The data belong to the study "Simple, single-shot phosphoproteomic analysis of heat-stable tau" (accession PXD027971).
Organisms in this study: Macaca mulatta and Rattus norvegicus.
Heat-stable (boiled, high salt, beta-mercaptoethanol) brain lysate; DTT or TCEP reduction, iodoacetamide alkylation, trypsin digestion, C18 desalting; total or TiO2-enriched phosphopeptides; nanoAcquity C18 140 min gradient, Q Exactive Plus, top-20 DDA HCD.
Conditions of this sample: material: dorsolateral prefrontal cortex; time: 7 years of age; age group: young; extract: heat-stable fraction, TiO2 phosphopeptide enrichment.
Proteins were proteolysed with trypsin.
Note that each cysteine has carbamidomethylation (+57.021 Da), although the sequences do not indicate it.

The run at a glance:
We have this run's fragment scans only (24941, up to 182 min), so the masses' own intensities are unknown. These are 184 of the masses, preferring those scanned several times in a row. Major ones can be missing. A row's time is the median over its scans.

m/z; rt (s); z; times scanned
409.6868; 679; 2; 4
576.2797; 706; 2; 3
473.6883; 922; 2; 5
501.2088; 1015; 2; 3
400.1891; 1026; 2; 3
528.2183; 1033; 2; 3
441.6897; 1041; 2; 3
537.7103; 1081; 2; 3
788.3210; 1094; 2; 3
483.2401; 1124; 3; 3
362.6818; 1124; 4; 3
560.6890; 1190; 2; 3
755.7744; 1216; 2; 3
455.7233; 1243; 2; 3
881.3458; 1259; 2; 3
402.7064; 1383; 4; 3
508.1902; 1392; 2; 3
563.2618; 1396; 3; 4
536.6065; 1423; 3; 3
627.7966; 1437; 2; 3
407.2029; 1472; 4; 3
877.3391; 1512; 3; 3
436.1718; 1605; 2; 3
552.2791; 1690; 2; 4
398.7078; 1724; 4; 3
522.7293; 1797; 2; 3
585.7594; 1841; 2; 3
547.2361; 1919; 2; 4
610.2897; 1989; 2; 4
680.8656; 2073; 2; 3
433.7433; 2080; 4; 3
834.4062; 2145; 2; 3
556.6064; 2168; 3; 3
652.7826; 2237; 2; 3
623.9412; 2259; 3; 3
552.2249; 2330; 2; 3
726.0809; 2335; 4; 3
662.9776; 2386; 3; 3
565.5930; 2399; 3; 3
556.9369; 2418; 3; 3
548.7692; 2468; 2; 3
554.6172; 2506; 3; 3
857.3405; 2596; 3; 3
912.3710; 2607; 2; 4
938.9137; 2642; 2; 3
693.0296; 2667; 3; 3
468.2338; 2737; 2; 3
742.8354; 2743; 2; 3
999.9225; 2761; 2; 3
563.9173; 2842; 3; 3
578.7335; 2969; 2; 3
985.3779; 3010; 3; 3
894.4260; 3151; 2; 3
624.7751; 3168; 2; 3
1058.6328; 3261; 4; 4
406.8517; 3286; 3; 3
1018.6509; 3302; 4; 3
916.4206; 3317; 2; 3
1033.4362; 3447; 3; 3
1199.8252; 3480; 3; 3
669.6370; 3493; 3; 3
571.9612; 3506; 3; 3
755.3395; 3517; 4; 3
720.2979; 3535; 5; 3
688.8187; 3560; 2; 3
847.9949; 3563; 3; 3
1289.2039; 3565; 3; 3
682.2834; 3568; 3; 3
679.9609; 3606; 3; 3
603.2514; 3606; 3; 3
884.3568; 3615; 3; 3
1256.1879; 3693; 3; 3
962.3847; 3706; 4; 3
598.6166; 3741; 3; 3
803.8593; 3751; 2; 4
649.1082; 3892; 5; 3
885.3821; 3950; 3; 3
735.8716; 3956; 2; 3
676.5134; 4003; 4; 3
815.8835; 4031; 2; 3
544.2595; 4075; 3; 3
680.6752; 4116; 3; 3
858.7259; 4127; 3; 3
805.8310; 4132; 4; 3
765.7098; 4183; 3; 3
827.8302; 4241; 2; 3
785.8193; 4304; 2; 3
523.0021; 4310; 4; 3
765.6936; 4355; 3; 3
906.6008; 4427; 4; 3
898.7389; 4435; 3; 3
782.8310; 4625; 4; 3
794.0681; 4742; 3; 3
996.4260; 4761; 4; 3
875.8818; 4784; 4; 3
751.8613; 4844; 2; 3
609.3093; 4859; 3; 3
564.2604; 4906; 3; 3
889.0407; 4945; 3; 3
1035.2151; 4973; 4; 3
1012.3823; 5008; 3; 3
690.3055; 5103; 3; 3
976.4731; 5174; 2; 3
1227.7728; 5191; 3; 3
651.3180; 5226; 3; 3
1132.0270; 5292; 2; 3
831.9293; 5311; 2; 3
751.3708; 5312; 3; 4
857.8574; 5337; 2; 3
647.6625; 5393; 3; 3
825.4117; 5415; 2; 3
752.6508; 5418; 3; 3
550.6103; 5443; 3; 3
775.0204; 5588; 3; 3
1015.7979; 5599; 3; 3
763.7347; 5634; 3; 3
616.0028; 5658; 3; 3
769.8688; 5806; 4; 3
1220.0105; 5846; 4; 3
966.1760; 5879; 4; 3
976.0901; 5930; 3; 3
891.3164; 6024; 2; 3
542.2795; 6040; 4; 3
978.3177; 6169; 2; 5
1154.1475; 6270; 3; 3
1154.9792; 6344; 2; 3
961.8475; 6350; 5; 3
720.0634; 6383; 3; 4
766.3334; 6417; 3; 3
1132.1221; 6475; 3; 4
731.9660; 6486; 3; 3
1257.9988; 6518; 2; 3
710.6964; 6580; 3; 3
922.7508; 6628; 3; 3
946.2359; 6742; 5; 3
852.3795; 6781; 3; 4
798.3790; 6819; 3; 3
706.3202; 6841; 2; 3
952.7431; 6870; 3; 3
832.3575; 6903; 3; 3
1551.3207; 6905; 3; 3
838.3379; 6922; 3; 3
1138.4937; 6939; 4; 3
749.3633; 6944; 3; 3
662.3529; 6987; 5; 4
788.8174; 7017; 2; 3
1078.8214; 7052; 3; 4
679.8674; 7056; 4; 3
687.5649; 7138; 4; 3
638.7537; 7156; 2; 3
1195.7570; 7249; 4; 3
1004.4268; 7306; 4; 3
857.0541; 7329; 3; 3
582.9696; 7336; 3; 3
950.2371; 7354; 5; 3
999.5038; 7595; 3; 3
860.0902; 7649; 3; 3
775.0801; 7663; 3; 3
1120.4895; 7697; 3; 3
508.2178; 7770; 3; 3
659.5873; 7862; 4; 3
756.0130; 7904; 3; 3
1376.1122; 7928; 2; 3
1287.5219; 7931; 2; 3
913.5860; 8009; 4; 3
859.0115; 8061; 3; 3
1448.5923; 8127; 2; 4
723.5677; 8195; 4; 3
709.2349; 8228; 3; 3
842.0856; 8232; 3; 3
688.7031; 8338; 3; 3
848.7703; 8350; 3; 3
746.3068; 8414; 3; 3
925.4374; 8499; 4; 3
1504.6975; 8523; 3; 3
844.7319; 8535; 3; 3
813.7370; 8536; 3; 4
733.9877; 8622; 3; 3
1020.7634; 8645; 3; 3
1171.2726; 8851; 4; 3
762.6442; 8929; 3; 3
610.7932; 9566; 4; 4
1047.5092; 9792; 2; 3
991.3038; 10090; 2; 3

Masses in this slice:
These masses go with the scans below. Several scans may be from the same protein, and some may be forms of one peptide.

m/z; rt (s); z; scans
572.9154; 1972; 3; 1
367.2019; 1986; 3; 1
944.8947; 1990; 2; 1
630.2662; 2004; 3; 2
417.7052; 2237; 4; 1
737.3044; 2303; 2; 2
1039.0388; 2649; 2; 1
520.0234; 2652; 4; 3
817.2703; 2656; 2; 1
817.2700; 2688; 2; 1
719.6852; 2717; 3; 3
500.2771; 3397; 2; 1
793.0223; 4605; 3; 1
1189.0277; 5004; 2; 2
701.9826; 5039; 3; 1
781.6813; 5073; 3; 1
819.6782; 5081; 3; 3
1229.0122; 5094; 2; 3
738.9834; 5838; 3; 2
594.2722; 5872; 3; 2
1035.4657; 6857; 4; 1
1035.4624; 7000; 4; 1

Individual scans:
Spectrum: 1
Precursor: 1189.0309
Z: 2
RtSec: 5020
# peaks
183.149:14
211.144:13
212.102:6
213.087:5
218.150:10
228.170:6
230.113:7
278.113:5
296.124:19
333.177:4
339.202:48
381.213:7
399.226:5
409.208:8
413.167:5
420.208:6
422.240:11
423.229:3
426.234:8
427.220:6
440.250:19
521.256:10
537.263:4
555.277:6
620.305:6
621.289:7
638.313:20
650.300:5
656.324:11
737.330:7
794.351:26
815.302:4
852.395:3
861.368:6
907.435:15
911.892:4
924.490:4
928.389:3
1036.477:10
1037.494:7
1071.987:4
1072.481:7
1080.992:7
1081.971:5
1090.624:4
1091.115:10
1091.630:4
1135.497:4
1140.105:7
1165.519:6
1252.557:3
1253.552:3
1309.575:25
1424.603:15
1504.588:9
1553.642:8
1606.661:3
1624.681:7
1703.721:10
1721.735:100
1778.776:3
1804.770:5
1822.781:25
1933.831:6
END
Proposed peptides:
* ESPLQTPAEDGSEELGSETSDAK | 0.99
Assignments: 183.149 PL-CO internal, 211.144 PL internal, 212.102 QT-H2O internal, 218.150 y2, 230.113 QT internal, 296.124 b3-H2O, 333.177 y3, 339.202 PLQ internal, 399.226 a4, 409.208 b4-H2O, 413.167 PAED internal, 420.208 y4, 426.234 SPLQ internal, 427.220 b4, 440.250 PLQT internal, 521.256 y5, 537.263 b5-H2O, 555.277 b5, 638.313 b6-H2O, 650.300 y6, 656.324 b6, 737.330 y7, 794.351 y8, 861.368 y17 2+, 907.435 y9, 911.892 y18 2+, 1036.477 y10, 1071.987 y21-H2O 2+, 1072.481 y21-NH3 2+, 1080.992 y21 2+, 1165.519 y11, 1252.557 y12, 1253.552 y12 isotope, 1309.575 y13, 1424.603 y14, 1553.642 y15, 1606.661 y16-H2O, 1624.681 y16, 1703.721 y17-H2O, 1721.735 y17, 1804.770 y18-H2O, 1822.781 y18

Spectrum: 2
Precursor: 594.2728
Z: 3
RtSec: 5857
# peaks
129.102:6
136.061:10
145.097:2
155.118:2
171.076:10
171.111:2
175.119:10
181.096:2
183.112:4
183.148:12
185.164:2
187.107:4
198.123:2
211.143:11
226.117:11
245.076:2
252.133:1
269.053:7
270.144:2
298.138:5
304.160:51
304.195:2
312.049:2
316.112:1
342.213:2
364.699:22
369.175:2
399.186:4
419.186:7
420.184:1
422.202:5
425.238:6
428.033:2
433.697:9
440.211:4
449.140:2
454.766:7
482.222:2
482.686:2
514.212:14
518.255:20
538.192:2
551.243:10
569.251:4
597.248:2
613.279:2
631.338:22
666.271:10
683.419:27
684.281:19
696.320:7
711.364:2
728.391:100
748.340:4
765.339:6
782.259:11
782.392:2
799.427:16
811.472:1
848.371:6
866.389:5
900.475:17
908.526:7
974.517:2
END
Proposed peptides:
* ST[+79.9663]PTAEDVTAPLVDER | 0.60
* S[+79.9663]TPTAEDVTAPLVDER | 0.35
Too few site-determining ions to place the modification firmly.
Assignments for the leading candidate: 171.076 b2-H3PO4, 175.119 y1, 183.148 PL-CO internal, 211.143 PL internal, 245.076 ED internal, 252.133 PTA-H2O internal, 269.053 b2, 270.144 PTA internal, 304.160 y2, 316.112 AED internal, 364.699 y6 2+, 369.175 b4-H3PO4, 399.186 PTAE internal, 419.186 y3, 425.238 PLVD internal, 440.211 b5-H3PO4, 449.140 b4-H2O, 514.212 PTAED internal, 518.255 y4, 538.192 b5, 569.251 b6-H3PO4, 613.279 PTAEDV internal, 631.338 y5, 684.281 b7-H3PO4, 711.364 y6-NH3, 728.391 y6, 782.259 b7, 799.427 y7, 900.475 y8

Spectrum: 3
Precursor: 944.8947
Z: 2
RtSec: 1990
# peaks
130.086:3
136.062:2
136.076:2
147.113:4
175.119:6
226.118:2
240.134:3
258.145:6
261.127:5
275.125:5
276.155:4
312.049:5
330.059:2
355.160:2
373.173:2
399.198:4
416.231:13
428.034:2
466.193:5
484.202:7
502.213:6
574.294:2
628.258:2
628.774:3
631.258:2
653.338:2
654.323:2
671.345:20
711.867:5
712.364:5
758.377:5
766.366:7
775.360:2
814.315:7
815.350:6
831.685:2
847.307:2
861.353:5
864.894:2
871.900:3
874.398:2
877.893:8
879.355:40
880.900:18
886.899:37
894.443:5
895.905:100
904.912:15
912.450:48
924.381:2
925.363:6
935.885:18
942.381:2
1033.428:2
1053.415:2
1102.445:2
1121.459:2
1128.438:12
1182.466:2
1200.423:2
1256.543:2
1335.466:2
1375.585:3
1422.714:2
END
Proposed peptides:
* SGDRSGYSS[+79.9663]PGSPGTPGSR | 0.85
Assignments: 136.076 Imm-Y, 175.119 y1, 399.198 y4-NH3, 416.231 y4, 574.294 y6, 653.338 y7-H2O, 654.323 y7-NH3, 671.345 y7, 758.377 y8, 766.366 y16-H3PO4 2+, 814.315 b17 2+, 815.350 y16 2+, 879.355 b9-H3PO4, 894.443 y10-H2O, 895.905 p-H3PO4 2+, 912.450 y10, 935.885 p-H2O 2+, 1033.428 b11-H3PO4, 1200.423 b12-H2O, 1375.585 b15-H3PO4

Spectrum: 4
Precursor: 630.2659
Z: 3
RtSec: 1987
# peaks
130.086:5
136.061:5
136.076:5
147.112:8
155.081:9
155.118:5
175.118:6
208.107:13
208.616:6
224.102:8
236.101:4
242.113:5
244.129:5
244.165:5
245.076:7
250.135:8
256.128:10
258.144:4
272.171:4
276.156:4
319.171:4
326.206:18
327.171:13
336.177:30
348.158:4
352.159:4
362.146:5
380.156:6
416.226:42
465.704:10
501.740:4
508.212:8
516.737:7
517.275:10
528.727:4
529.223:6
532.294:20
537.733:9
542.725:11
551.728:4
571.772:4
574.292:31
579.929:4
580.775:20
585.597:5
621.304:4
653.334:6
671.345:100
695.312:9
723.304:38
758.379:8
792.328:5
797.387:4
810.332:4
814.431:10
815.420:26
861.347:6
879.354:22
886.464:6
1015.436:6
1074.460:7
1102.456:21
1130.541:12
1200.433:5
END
The same neutral mass as scan 3, in a different charge state and at about the same time. The peaks in common include that scan's y1, y4, y6, y7 and y8.
Proposed peptides:
* SGDRSGYSS[+79.9663]PGSPGTPGSR | 0.95
Assignments: 136.076 Imm-Y, 155.081 PG internal, 175.118 y1, 208.616 y4 2+, 224.102 PGS-H2O internal, 242.113 PGS internal, 250.135 y5-H2O 2+, 256.128 PGT internal, 319.171 y3, 327.171 y7-H2O 2+, 336.177 y7 2+, 416.226 y4, 517.275 y5, 574.292 y6, 653.334 y7-H2O, 671.345 y7, 695.312 a7, 723.304 b7, 758.379 y8, 792.328 b8-H2O, 797.387 y9-H2O, 810.332 b8, 879.354 b9-H3PO4, 1200.433 b12-H2O

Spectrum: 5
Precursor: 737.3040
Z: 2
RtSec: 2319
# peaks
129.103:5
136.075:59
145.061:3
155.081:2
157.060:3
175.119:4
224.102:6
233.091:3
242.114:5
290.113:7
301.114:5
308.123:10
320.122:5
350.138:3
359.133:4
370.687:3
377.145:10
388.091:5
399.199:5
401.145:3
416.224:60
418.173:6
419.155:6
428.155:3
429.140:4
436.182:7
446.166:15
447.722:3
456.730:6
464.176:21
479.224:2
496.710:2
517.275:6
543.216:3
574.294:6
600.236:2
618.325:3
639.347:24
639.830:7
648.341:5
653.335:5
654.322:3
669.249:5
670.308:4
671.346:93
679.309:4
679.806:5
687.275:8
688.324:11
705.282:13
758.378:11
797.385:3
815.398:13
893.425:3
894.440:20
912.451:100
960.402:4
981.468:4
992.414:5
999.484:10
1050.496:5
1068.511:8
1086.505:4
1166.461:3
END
Relative to scan 3, the neutral mass is about 415.18 Da lighter. The peaks in common include that scan's y1, y4, y6, y7, y8 and y10.
Proposed peptides:
* SGYS[+79.9663]SPGSPGTPGSR | 0.90
* S[+79.9663]GYSSPGSPGTPGSR | 0.05
Too few site-determining ions to place the modification firmly.
Assignments for the leading candidate: 136.075 Imm-Y, 145.061 b2, 155.081 PG internal, 175.119 y1, 224.102 SPG-H2O internal, 242.114 SPG internal, 290.113 b3-H2O, 308.123 b3, 370.687 y8-H2O 2+, 377.145 b4-H3PO4, 388.091 GYS[+79.9663] internal, 399.199 y4-NH3, 416.224 y4, 447.722 y10-H2O 2+, 456.730 y10 2+, 464.176 b5-H3PO4, 517.275 y5, 574.294 y6, 653.335 y7-H2O, 654.322 y7-NH3, 671.346 y7, 705.282 b8-H3PO4, 758.378 y8, 797.385 y9-H2O, 815.398 y9, 894.440 y10-H2O, 912.451 y10, 960.402 b11-H3PO4, 981.468 y11-H2O, 999.484 y11, 1068.511 y12-H3PO4

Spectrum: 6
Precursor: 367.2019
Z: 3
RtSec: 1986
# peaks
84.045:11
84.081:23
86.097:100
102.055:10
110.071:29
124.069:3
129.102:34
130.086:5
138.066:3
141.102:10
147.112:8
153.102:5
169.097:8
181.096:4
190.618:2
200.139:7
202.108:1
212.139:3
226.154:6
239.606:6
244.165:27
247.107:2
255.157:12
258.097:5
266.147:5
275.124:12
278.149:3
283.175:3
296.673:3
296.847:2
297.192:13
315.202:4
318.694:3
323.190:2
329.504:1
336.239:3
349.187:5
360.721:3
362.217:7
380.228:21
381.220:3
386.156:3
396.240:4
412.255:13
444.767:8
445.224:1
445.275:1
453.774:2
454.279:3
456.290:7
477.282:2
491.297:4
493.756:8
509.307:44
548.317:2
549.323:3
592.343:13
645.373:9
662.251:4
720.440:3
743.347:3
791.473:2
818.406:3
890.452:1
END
Proposed peptides:
* IPAKT[+79.9663]PPAPK | 0.99
Assignments: 84.081 Imm-K-NH3, 86.097 Imm-L/I, 129.102 y1-H2O, 130.086 y1-NH3, 141.102 PA-CO internal, 147.112 y1, 169.097 PA internal, 200.139 AK internal, 226.154 y2-H2O, 244.165 y2, 255.157 y5 2+, 266.147 PPA internal, 296.673 y6-H3PO4 2+, 297.192 y3-H2O, 315.202 y3, 329.504 y9 3+, 360.721 y7-H3PO4 2+, 396.240 y8-H3PO4 2+, 412.255 y4, 444.767 y9-H3PO4 2+, 493.756 y9 2+, 509.307 y5, 592.343 y6-H3PO4, 720.440 y7-H3PO4, 791.473 y8-H3PO4

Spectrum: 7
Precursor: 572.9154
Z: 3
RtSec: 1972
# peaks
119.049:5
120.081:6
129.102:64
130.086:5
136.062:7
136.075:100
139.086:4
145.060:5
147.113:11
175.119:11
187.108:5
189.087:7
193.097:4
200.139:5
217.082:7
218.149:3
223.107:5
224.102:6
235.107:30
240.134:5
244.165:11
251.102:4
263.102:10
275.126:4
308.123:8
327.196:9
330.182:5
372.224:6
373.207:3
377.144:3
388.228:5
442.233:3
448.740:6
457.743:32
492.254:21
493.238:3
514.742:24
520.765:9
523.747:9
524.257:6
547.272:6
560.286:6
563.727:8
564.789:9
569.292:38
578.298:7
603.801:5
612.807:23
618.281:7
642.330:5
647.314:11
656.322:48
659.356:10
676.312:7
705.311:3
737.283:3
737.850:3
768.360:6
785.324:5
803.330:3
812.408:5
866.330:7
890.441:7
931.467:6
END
Relative to scan 5, this peptide measures about 243.13 Da heavier. The peaks in common include that scan's b2, b3 and y1. Moved by the same mass: that scan's y4 to 659.356 (y6 here).
Proposed peptides:
* SGYSSPGS[+79.9663]PGTPGSRSR | 0.98
Assignments: 136.075 Imm-Y, 145.060 b2, 175.119 y1, 223.107 YS-CO internal, 251.102 YS internal, 308.123 b3, 330.182 y6 2+, 377.144 b4-H2O, 448.740 y9-H2O 2+, 457.743 y9 2+, 492.254 y10-H3PO4 2+, 520.765 y11-H3PO4 2+, 569.292 y12-H3PO4 2+, 612.807 y13-H3PO4 2+, 618.281 y12 2+, 642.330 y6-NH3, 656.322 y14-H3PO4 2+, 659.356 y6, 705.311 y14 2+, 737.850 y15-H3PO4 2+

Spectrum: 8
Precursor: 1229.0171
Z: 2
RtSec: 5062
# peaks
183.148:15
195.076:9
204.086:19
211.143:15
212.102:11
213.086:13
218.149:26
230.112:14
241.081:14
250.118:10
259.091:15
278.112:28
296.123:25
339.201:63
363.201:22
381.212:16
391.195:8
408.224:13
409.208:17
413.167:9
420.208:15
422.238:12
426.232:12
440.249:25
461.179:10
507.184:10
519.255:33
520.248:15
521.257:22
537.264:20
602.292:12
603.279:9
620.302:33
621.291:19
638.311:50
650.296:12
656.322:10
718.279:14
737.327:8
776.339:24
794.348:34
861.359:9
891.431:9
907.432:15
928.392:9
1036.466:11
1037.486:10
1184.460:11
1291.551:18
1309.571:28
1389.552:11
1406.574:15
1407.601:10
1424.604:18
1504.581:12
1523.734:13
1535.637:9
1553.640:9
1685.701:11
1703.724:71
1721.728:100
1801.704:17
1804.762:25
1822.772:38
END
Against scan 1, this peptide measures about 79.97 Da heavier. The peaks in common include scan 1's y9, y10, y13, y14, y15, y17, y17 2+ and y18. Moved by the same mass: that scan's b4 to 507.184.
Proposed peptides:
* ES[+79.9663]PLQTPAEDGSEELGSETSDAK | 0.98
Assignments: 183.148 PL-CO internal, 211.143 PL internal, 212.102 QT-H2O internal, 218.149 y2, 230.112 QT internal, 241.081 EE-H2O internal, 259.091 EE internal, 296.123 b3-H3PO4, 339.201 PLQ internal, 409.208 b4-H3PO4, 413.167 PAED internal, 420.208 y4, 440.249 PLQT internal, 507.184 b4, 521.257 y5, 537.264 b5-H3PO4, 638.311 b6-H3PO4, 650.296 y6, 718.279 b6-H2O, 737.327 y7, 776.339 y8-H2O, 794.348 y8, 861.359 y17 2+, 907.432 y9, 1036.466 y10, 1291.551 y13-H2O, 1309.571 y13, 1406.574 y14-H2O, 1424.604 y14, 1535.637 y15-H2O, 1553.640 y15, 1703.724 y17-H2O, 1721.728 y17, 1804.762 y18-H2O, 1822.772 y18

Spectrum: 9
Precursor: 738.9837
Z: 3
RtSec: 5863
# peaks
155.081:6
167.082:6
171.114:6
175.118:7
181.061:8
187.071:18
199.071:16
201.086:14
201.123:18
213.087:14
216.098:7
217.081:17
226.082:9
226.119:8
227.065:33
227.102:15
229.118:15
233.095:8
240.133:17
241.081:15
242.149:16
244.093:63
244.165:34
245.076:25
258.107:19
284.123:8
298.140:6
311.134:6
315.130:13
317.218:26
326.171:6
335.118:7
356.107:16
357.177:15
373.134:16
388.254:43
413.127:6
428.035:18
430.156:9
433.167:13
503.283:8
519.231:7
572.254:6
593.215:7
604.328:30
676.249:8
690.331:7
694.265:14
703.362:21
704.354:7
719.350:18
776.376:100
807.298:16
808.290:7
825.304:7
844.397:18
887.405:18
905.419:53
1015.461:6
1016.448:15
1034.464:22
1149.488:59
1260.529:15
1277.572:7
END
Proposed peptides:
* DQEGYTMLQDQ[+0.9840]EGDTDAGLK | 0.90
Assignments: 171.114 GL internal, 187.071 EG internal, 199.071 DT-H2O internal, 216.098 a2, 217.081 DT internal, 226.082 b2-H2O, 227.065 b2-NH3, 233.095 TM internal, 242.149 LQ internal, 244.093 b2, 245.076 DQ[+0.9840] internal, 258.107 QE internal, 315.130 QEG internal, 317.218 y3, 356.107 b3-NH3, 357.177 LQD internal, 373.134 b3, 388.254 y4, 413.127 b4-NH3, 430.156 b4, 503.283 y5, 593.215 b5, 604.328 y6, 676.249 b6-H2O, 694.265 b6, 719.350 y7, 776.376 y8, 807.298 b7-H2O, 825.304 b7, 887.405 y9-H2O, 905.419 y9, 1016.448 y10-H2O, 1034.464 y10, 1149.488 y11, 1260.529 y12-NH3

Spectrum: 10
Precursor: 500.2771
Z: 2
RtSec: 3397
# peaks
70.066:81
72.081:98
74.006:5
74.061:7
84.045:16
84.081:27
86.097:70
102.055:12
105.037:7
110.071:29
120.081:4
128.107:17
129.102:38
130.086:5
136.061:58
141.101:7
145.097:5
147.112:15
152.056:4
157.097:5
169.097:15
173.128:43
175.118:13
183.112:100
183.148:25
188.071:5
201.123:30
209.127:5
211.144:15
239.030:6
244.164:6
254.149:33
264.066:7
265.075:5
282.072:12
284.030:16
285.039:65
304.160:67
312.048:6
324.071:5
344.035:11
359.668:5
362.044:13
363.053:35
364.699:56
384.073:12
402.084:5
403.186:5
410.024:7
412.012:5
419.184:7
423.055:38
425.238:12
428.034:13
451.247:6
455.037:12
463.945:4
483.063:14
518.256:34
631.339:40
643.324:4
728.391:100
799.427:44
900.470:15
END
Proposed peptides:
* VTAPLVDER | 0.99
Assignments: 70.066 Imm-P, 72.081 Imm-V, 74.061 Imm-T, 84.045 Imm-E-H2O, 86.097 Imm-L/I, 102.055 Imm-E, 141.101 AP-CO internal, 169.097 AP internal, 173.128 a2, 175.118 y1, 183.112 b2-H2O, 183.148 PL-CO internal, 201.123 b2, 211.144 PL internal, 244.164 a3, 254.149 b3-H2O, 304.160 y2, 364.699 y6 2+, 419.184 y3, 425.238 PLVD internal, 518.256 y4, 631.339 y5, 728.391 y6, 799.427 y7, 900.470 y8

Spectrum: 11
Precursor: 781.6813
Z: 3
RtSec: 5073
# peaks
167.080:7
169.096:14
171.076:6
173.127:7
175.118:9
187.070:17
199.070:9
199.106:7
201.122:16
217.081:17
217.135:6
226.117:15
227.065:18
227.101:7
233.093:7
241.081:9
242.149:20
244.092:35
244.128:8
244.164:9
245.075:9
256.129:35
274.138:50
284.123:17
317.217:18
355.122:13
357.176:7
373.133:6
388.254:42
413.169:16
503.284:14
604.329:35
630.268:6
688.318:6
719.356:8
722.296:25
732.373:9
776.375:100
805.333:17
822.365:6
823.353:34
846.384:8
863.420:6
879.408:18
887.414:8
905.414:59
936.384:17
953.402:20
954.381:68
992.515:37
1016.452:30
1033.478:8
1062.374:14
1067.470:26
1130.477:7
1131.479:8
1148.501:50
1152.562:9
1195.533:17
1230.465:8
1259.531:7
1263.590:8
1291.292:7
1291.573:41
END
Relative to scan 9, the neutral mass is about 128.09 Da heavier. Shared peaks include that scan's y3, y4, y5, y6, y7, y8 and y9.
Proposed peptides:
* KDQ[+0.9840]EGYTMLQDQEGDTDAGLK | 0.95
Assignments: 187.070 EG internal, 199.070 DT-H2O internal, 217.081 DT internal, 226.117 b2-H2O, 227.101 b2-NH3, 233.093 TM internal, 242.149 LQ internal, 244.092 QD internal, 244.128 b2, 245.075 DQ[+0.9840] internal, 317.217 y3, 355.122 DQE-H2O internal, 357.176 LQD internal, 373.133 DQE internal, 388.254 y4, 503.284 y5, 604.329 y6, 630.268 y12-NH3 2+, 719.356 y7, 722.296 b6, 776.375 y8, 805.333 b7-H2O, 823.353 b7, 887.414 y9-H2O, 905.414 y9, 936.384 b8-H2O, 954.381 b8, 1016.452 y10-NH3, 1033.478 y10, 1067.470 b9, 1130.477 y11-H2O, 1131.479 y11-NH3, 1148.501 y11, 1195.533 b10, 1259.531 y12-NH3

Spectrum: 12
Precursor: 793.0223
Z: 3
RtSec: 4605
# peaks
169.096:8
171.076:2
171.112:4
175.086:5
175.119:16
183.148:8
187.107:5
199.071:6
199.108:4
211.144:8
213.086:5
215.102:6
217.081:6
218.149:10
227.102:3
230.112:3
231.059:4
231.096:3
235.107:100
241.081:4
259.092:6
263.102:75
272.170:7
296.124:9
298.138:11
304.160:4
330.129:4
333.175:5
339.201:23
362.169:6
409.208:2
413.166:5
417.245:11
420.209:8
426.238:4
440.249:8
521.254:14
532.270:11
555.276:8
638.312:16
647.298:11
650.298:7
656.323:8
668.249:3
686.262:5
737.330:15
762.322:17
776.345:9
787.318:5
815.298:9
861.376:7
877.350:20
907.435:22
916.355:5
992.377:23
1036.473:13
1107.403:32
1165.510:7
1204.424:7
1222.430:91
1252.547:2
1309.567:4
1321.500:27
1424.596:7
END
Same neutral mass as scan 1, in a different charge state, but 7 min earlier. Shared peaks include that scan's y7, y9, y10, y11, y12, y13, y14 and y17 2+.
Proposed peptides:
* ESPLQTPAEDGSEELGSETSDAK | 0.99
Assignments: 199.071 b2-H2O, 217.081 b2, 218.149 y2, 296.124 b3-H2O, 298.138 PAE internal, 333.175 y3, 339.201 PLQ internal, 409.208 b4-H2O, 413.166 PAED internal, 420.209 y4, 440.249 PLQT internal, 521.254 y5, 555.276 b5, 638.312 b6-H2O, 650.298 y6, 656.323 b6, 737.330 y7, 776.345 y8-H2O, 861.376 y17 2+, 907.435 y9, 1036.473 y10, 1165.510 y11, 1252.547 y12, 1309.567 y13, 1424.596 y14

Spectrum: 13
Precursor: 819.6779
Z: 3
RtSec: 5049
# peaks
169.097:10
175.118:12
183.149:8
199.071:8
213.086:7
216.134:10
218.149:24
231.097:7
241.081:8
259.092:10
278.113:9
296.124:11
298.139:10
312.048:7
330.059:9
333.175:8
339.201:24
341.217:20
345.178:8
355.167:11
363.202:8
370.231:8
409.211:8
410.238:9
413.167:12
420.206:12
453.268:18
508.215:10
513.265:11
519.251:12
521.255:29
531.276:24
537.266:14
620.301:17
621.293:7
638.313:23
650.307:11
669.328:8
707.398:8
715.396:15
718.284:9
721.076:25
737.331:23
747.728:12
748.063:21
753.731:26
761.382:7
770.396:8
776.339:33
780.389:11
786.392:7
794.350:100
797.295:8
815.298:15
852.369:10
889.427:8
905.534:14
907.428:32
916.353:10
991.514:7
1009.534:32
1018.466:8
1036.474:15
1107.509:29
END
The same neutral mass as scan 8, at another charge and at about the same time. Recurring here: that scan's y2, y4, y5, y7, y8, y9 and y10.
Proposed peptides:
* ES[+79.9663]PLQTPAEDGSEELGSETSDAK | 0.75
* ESPLQT[+79.9663]PAEDGSEELGSETSDAK | 0.15
* ESPLQTPAEDGS[+79.9663]EELGSETSDAK | 0.10
Too few site-determining ions to place the modification firmly.
Assignments for the leading candidate: 169.097 PA internal, 199.071 b2-H3PO4, 213.086 ET-H2O internal, 218.149 y2, 231.097 ET internal, 241.081 EE-H2O internal, 259.092 EE internal, 296.124 b3-H3PO4, 298.139 PAE internal, 333.175 y3, 339.201 PLQ internal, 409.211 b4-H3PO4, 413.167 PAED internal, 420.206 y4, 521.255 y5, 537.266 b5-H3PO4, 638.313 b6-H3PO4, 718.284 b6-H2O, 737.331 y7, 776.339 y8-H2O, 794.350 y8, 852.369 y17-H2O 2+, 889.427 y9-H2O, 907.428 y9, 1018.466 y10-H2O, 1036.474 y10

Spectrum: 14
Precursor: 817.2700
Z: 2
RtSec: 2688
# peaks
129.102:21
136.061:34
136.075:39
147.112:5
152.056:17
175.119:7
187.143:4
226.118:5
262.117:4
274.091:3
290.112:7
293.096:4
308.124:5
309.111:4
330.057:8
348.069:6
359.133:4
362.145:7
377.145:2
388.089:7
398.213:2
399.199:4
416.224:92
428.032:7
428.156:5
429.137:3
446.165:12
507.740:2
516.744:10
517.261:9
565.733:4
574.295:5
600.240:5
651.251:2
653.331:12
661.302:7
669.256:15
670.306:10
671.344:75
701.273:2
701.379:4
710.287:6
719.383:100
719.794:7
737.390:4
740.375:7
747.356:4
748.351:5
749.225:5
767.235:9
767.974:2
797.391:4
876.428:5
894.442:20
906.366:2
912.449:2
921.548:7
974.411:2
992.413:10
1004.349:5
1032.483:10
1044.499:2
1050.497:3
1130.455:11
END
Against scan 5, the neutral mass is about 159.93 Da heavier. Shared peaks include that scan's b3, y1, y4, y6 and y7.
Proposed peptides:
* SGYS[+79.9663]S[+79.9663]PGS[+79.9663]PGTPGSR | 0.75
* S[+79.9663]GYSS[+79.9663]PGS[+79.9663]PGTPGSR | 0.25
Too few site-determining ions to place the modification firmly.
Assignments for the leading candidate: 136.075 Imm-Y, 175.119 y1, 290.112 b3-H2O, 308.124 b3, 377.145 b4-H3PO4, 388.089 GYS[+79.9663] internal, 398.213 y4-H2O, 399.199 y4-NH3, 416.224 y4, 574.295 y6, 653.331 y7-H2O, 671.344 y7, 740.375 y8-H3PO4, 797.391 y9-H3PO4, 894.442 y10-H3PO4, 974.411 y10-H2O, 992.413 y10

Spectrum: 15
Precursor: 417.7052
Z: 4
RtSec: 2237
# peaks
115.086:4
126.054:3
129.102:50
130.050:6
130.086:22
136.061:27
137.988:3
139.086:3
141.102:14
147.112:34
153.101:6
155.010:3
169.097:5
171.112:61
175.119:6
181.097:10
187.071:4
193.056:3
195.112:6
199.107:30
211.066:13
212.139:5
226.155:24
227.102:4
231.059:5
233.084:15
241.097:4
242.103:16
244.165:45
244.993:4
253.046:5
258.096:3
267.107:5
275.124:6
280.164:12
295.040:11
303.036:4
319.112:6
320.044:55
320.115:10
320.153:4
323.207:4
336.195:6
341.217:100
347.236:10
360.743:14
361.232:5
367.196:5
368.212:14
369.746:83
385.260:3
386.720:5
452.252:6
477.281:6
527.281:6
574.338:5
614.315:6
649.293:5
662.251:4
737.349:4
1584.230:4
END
Proposed peptides:
* TPPAPKT[+79.9663]PPSSGEPPK | 0.90
Assignments: 129.102 y1-H2O, 130.086 y1-NH3, 147.112 y1, 171.112 y3 2+, 181.097 b2-H2O, 199.107 b2, 226.155 y2-H2O, 244.165 y2, 323.207 y3-H2O, 341.217 y3, 367.196 b4, 386.720 b8-H3PO4 2+, 452.252 y4-H2O, 527.281 y5, 574.338 b6-H2O, 614.315 y6

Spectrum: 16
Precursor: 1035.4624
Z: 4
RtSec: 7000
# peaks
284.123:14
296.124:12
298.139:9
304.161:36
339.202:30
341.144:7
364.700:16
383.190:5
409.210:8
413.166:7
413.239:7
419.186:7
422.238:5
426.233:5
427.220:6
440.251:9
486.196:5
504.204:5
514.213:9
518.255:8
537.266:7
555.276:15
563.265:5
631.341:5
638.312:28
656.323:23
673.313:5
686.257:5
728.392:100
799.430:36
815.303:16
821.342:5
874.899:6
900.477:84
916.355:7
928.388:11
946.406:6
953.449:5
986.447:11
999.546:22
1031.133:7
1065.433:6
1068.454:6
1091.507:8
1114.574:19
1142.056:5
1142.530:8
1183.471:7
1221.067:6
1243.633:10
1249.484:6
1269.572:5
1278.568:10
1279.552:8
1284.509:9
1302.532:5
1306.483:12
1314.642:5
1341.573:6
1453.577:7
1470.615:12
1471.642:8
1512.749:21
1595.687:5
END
Proposed peptides:
* ESPLQTPAEDGSEELGSETSDAKST[+79.9663]PTAEDVTAPLVDER | 0.35
* ESPLQTPAEDGSEELGSETSDAKS[+79.9663]TPTAEDVTAPLVDER | 0.25
* ESPLQTPAEDGSEELGSETS[+79.9663]DAKSTPTAEDVTAPLVDER | 0.20
* ESPLQTPAEDGSEELGS[+79.9663]ETSDAKSTPTAEDVTAPLVDER | 0.10
Too few site-determining ions to place the modification firmly.
Assignments for the leading candidate: 296.124 b3-H2O, 298.139 PAE internal, 304.161 y2, 339.202 PLQ internal, 364.700 y6 2+, 409.210 b4-H2O, 413.166 PAED internal, 419.186 y3, 426.233 SPLQ internal, 427.220 b4, 440.251 PLQT internal, 514.213 PTAED internal, 518.255 y4, 537.266 b5-H2O, 555.276 b5, 631.341 y5, 638.312 b6-H2O, 656.323 b6, 728.392 y6, 799.430 y7, 900.477 y8, 953.449 b9, 999.546 y9, 1091.507 y20 2+, 1114.574 y10, 1269.572 y24-H2O 2+, 1278.568 y24 2+, 1314.642 y12, 1341.573 b13, 1453.577 b14-NH3, 1470.615 b14, 1512.749 y14

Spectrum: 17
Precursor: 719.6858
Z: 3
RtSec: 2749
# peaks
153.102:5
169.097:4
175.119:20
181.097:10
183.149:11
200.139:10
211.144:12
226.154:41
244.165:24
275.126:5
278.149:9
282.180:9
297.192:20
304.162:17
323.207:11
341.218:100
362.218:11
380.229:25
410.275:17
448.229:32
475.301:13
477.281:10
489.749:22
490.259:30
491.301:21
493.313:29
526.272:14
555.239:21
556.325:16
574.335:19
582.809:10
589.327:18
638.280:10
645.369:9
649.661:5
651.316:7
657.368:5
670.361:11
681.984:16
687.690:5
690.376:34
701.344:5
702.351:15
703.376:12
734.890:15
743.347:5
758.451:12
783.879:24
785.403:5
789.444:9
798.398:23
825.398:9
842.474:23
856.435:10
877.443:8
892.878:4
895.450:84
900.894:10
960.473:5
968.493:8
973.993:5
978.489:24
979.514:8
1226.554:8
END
Relative to scan 15, this peptide measures about 489.24 Da heavier. Recurring here: scan 15's y2 and y3. Shifted by that mass: scan 15's b4 to 856.435 (b8 here).
Proposed peptides:
* IPAKT[+79.9663]PPAPKT[+79.9663]PPSSGEPPK | 0.99
Assignments: 169.097 PA internal, 183.149 a2, 200.139 AK internal, 211.144 b2, 226.154 y2-H2O, 244.165 y2, 282.180 b3, 297.192 PAK internal, 323.207 y3-H2O, 341.218 y3, 410.275 b4, 448.229 y9 2+, 489.749 y10-H3PO4 2+, 491.301 PPAPK internal, 493.313 b5-H3PO4, 555.239 PPSSGE internal, 582.809 b11-H3PO4 2+, 651.316 y12 2+, 681.984 y19 3+, 701.344 y7, 734.890 y15-H3PO4 2+, 758.451 b8-H3PO4, 783.879 y15 2+, 785.403 b7, 798.398 y8, 825.398 y16-H3PO4 2+, 856.435 b8, 877.443 y9-H2O, 895.450 y9, 978.489 y10-H3PO4

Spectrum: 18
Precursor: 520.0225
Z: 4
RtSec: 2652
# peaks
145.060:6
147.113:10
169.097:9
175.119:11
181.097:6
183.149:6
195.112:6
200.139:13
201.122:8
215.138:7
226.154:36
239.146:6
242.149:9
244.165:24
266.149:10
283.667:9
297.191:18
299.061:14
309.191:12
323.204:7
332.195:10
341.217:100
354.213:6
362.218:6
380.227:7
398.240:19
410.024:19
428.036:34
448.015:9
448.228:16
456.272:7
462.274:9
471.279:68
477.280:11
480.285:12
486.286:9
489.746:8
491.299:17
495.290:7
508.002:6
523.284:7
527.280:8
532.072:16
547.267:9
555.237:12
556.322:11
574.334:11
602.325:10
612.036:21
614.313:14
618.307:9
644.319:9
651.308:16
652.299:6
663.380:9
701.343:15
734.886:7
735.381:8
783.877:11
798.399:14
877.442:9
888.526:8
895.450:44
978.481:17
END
Against scan 17, the neutral mass is about 79.97 Da lighter. Shared peaks include that scan's y2, y3, y7, y8, y9, y9 2+, y12 2+ and y15 2+.
Proposed peptides:
* IPAKTPPAPKT[+79.9663]PPSSGEPPK | 0.98
Assignments: 147.113 y1, 183.149 a2, 226.154 y2-H2O, 244.165 y2, 266.149 PPA internal, 297.191 PAK internal, 323.204 y3-H2O, 341.217 y3, 398.240 PAKT internal, 448.228 y9 2+, 489.746 y10-H3PO4 2+, 491.299 PPAPK internal, 495.290 PAKTP internal, 527.280 y5, 555.237 PPSSGE internal, 602.325 y12-H3PO4 2+, 614.313 y6, 644.319 b19 3+, 651.308 y12 2+, 701.343 y7, 734.886 y15-H3PO4 2+, 735.381 y15-H3PO4 2+ isotope, 783.877 y15 2+, 798.399 y8, 877.442 y9-H2O, 895.450 y9, 978.481 y10-H3PO4

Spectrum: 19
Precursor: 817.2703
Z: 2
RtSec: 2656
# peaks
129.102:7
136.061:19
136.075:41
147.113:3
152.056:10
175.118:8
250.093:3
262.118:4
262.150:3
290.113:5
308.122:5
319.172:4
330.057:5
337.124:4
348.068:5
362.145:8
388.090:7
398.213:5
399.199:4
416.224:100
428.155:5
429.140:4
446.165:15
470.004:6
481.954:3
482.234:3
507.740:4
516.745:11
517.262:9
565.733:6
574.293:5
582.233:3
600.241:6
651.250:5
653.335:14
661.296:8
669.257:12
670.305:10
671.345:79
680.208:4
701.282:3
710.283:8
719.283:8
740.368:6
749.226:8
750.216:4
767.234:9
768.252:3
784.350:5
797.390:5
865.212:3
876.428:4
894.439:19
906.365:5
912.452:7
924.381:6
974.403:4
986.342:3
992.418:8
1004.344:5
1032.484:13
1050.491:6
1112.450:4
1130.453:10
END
Compared with scan 5, this peptide measures about 159.93 Da heavier. The peaks in common include that scan's b3, y1, y4, y6 and y7.
Proposed peptides:
* SGYS[+79.9663]S[+79.9663]PGS[+79.9663]PGTPGSR | 0.65
* S[+79.9663]GYSS[+79.9663]PGS[+79.9663]PGTPGSR | 0.20
* S[+79.9663]GYS[+79.9663]SPGS[+79.9663]PGTPGSR | 0.10
Too few site-determining ions to place the modification firmly.
Assignments for the leading candidate: 136.075 Imm-Y, 175.118 y1, 262.150 y2, 290.113 b3-H2O, 308.122 b3, 319.172 y3, 388.090 GYS[+79.9663] internal, 398.213 y4-H2O, 399.199 y4-NH3, 416.224 y4, 574.293 y6, 653.335 y7-H2O, 671.345 y7, 740.368 y8-H3PO4, 797.390 y9-H3PO4, 865.212 b8-H3PO4, 894.439 y10-H3PO4, 974.403 y10-H2O, 992.418 y10

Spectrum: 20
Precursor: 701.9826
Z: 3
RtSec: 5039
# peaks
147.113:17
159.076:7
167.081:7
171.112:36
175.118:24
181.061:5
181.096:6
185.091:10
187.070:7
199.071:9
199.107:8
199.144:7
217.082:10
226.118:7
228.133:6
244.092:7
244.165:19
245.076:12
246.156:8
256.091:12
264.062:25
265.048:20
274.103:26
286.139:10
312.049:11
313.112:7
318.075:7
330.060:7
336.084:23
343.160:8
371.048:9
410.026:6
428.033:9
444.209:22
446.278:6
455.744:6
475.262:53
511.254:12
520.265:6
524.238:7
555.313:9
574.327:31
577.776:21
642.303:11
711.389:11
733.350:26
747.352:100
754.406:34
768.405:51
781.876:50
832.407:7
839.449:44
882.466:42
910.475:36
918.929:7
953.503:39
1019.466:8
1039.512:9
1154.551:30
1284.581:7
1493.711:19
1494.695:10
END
Proposed peptides:
* GIGDTPS[+79.9663]LEDEAAGHVTQAR | 0.99
Assignments: 171.112 b2, 175.118 y1, 181.096 TP-H2O internal, 199.071 DT-H2O internal, 199.107 TP internal, 217.082 DT internal, 228.133 b3, 245.076 ED internal, 246.156 y2, 256.091 GDT-H2O internal, 274.103 GDT internal, 286.139 IGD internal, 343.160 b4, 444.209 b5, 455.744 y9 2+, 475.262 y4, 511.254 y10-H2O 2+, 520.265 y10 2+, 574.327 y5, 577.776 y11 2+, 642.303 y12 2+, 711.389 y6, 733.350 y14-H3PO4 2+, 768.405 y7, 781.876 y15-H3PO4 2+, 832.407 y16-H3PO4 2+, 839.449 y8, 910.475 y9, 1039.512 y10, 1154.551 y11

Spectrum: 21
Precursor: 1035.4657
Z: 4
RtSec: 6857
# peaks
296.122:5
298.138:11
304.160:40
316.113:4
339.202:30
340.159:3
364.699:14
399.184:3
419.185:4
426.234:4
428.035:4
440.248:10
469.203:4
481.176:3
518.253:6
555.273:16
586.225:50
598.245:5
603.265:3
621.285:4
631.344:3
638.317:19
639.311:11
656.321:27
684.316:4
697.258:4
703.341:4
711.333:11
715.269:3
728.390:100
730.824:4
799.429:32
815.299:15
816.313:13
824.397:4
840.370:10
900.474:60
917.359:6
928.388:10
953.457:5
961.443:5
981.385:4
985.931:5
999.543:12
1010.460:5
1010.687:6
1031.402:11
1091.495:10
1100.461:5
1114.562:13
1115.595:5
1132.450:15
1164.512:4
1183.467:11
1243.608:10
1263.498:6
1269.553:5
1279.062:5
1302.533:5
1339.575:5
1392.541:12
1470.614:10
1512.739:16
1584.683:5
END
Proposed peptides:
* ESPLQTPAEDGSEELGSETSDAKST[+79.9663]PTAEDVTAPLVDER | 0.40
* ESPLQTPAEDGSEELGSETSDAKS[+79.9663]TPTAEDVTAPLVDER | 0.25
* ESPLQTPAEDGSEELGSETS[+79.9663]DAKSTPTAEDVTAPLVDER | 0.20
Too few site-determining ions to place the modification firmly.
Assignments for the leading candidate: 296.122 b3-H2O, 298.138 PAE internal, 304.160 y2, 316.113 AED internal, 339.202 PLQ internal, 364.699 y6 2+, 399.184 TPAE internal, 419.185 y3, 426.234 SPLQ internal, 440.248 PLQT internal, 518.253 y4, 555.273 b5, 631.344 y5, 638.317 b6-H2O, 656.321 b6, 728.390 y6, 799.429 y7, 900.474 y8, 953.457 b9, 999.543 y9, 1091.495 y20 2+, 1114.562 y10, 1243.608 y11, 1269.553 y24-H2O 2+, 1470.614 b14, 1512.739 y14, 1584.683 y30-H2O 2+

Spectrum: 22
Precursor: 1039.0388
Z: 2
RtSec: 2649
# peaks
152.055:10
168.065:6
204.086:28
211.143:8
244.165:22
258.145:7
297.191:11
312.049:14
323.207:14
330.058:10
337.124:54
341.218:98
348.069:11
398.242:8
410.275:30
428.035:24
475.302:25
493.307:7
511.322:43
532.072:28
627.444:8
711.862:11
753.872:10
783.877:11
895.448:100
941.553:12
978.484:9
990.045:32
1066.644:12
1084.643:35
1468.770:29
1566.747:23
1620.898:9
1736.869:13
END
The same neutral mass as scan 18, in a different charge state and at about the same time. Shared peaks include that scan's y2, y3, y9 and y15 2+.
Proposed peptides:
* IPAKTPPAPKT[+79.9663]PPSSGEPPK | 0.90
Assignments: 211.143 b2, 244.165 y2, 297.191 PAK internal, 323.207 y3-H2O, 341.218 y3, 410.275 b4, 493.307 b5-H2O, 511.322 b5, 783.877 y15 2+, 895.448 y9, 978.484 y10-H3PO4, 990.045 p-H3PO4 2+, 1084.643 b11-H3PO4, 1468.770 y15-H3PO4, 1566.747 y15, 1736.869 b17

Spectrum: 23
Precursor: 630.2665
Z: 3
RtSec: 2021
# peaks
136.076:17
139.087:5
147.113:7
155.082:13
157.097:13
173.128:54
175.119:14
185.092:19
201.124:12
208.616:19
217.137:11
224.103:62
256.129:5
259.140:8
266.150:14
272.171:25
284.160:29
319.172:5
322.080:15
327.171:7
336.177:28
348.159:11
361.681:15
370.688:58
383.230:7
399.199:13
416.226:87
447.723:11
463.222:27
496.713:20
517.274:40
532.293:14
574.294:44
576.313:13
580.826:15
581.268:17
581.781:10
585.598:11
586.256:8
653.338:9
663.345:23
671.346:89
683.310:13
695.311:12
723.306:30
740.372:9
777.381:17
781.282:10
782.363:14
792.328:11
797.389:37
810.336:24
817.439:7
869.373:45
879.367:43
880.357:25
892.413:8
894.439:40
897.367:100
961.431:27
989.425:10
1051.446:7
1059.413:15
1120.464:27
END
The same precursor as scan 4. A modification may sit on another residue here, which would move the fragments between the two sites. Shared peaks include scan 4's y1, y3, y4, y4 2+, y5, y6, y7 and y7 2+.
Proposed peptides:
* SGDRSGYSSPGS[+79.9663]PGTPGSR | 0.99
Assignments: 136.076 Imm-Y, 155.082 PG internal, 157.097 SP-CO internal, 175.119 y1, 185.092 SP internal, 208.616 y4 2+, 256.129 PGT internal, 259.140 y5 2+, 319.172 y3, 322.080 PGS[+79.9663] internal, 327.171 y7-H2O 2+, 336.177 y7 2+, 370.688 y8-H3PO4 2+, 399.199 y4-NH3, 416.226 y4, 447.723 y10-H3PO4 2+, 496.713 y10 2+, 517.274 y5, 574.294 y6, 653.338 y7-H2O, 671.346 y7, 695.311 a7, 723.306 b7, 740.372 y8-H3PO4, 792.328 b8-H2O, 797.389 y9-H3PO4, 810.336 b8, 869.373 a9, 879.367 b9-H2O, 894.439 y10-H3PO4, 897.367 b9, 1051.446 b11, 1120.464 b12-H3PO4

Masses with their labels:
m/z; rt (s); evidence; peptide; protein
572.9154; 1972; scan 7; SGYSSPGS[+79.9663]PGTPGSRSR; MAPT
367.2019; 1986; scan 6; IPAKT[+79.9663]PPAPK; MAPT
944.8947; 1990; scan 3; SGDRSGYSS[+79.9663]PGSPGTPGSR; MAPT
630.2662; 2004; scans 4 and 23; SGDRSGYSSPGS[+79.9663]PGTPGSR; MAPT
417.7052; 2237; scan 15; TPPAPKT[+79.9663]PPSSGEPPK; a variant or close relative of MAPT
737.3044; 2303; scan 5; SGYS[+79.9663]SPGSPGTPGSR (site uncertain); MAPT
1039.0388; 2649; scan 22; IPAKTPPAPKT[+79.9663]PPSSGEPPK; a variant or close relative of MAPT
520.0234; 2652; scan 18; IPAKTPPAPKT[+79.9663]PPSSGEPPK; a variant or close relative of MAPT
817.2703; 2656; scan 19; SGYS[+79.9663]S[+79.9663]PGS[+79.9663]PGTPGSR (site uncertain); MAPT
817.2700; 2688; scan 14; SGYS[+79.9663]S[+79.9663]PGS[+79.9663]PGTPGSR (site uncertain); MAPT
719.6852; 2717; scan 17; IPAKT[+79.9663]PPAPKT[+79.9663]PPSSGEPPK; a variant or close relative of MAPT
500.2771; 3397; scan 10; VTAPLVDER; MAPT
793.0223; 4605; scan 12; ESPLQTPAEDGSEELGSETSDAK; MAPT
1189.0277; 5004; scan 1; ESPLQTPAEDGSEELGSETSDAK; MAPT
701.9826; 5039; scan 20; GIGDTPS[+79.9663]LEDEAAGHVTQAR; MAPT
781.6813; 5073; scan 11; KDQ[+0.9840]EGYTMLQDQEGDTDAGLK; MAPT
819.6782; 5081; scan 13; ES[+79.9663]PLQTPAEDGSEELGSETSDAK (site uncertain); MAPT
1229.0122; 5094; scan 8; ES[+79.9663]PLQTPAEDGSEELGSETSDAK; MAPT
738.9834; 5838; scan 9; DQEGYTMLQDQ[+0.9840]EGDTDAGLK; MAPT
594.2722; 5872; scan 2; ST[+79.9663]PTAEDVTAPLVDER (site uncertain); MAPT
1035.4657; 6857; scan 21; ESPLQTPAEDGSEELGSETSDAKST[+79.9663]PTAEDVTAPLVDER (site uncertain); MAPT
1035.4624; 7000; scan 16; ESPLQTPAEDGSEELGSETSDAKST[+79.9663]PTAEDVTAPLVDER (site uncertain); MAPT

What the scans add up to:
- Scans 1, 2, 3, 4, 5, 6, 7, 8, 9, 10, 11, 12, 13, 14, 15, 16, 17, 18, 19, 20, 21, 22 and 23: 13 peptides of Microtubule-associated protein tau (MAPT, P57786) or of its close relatives.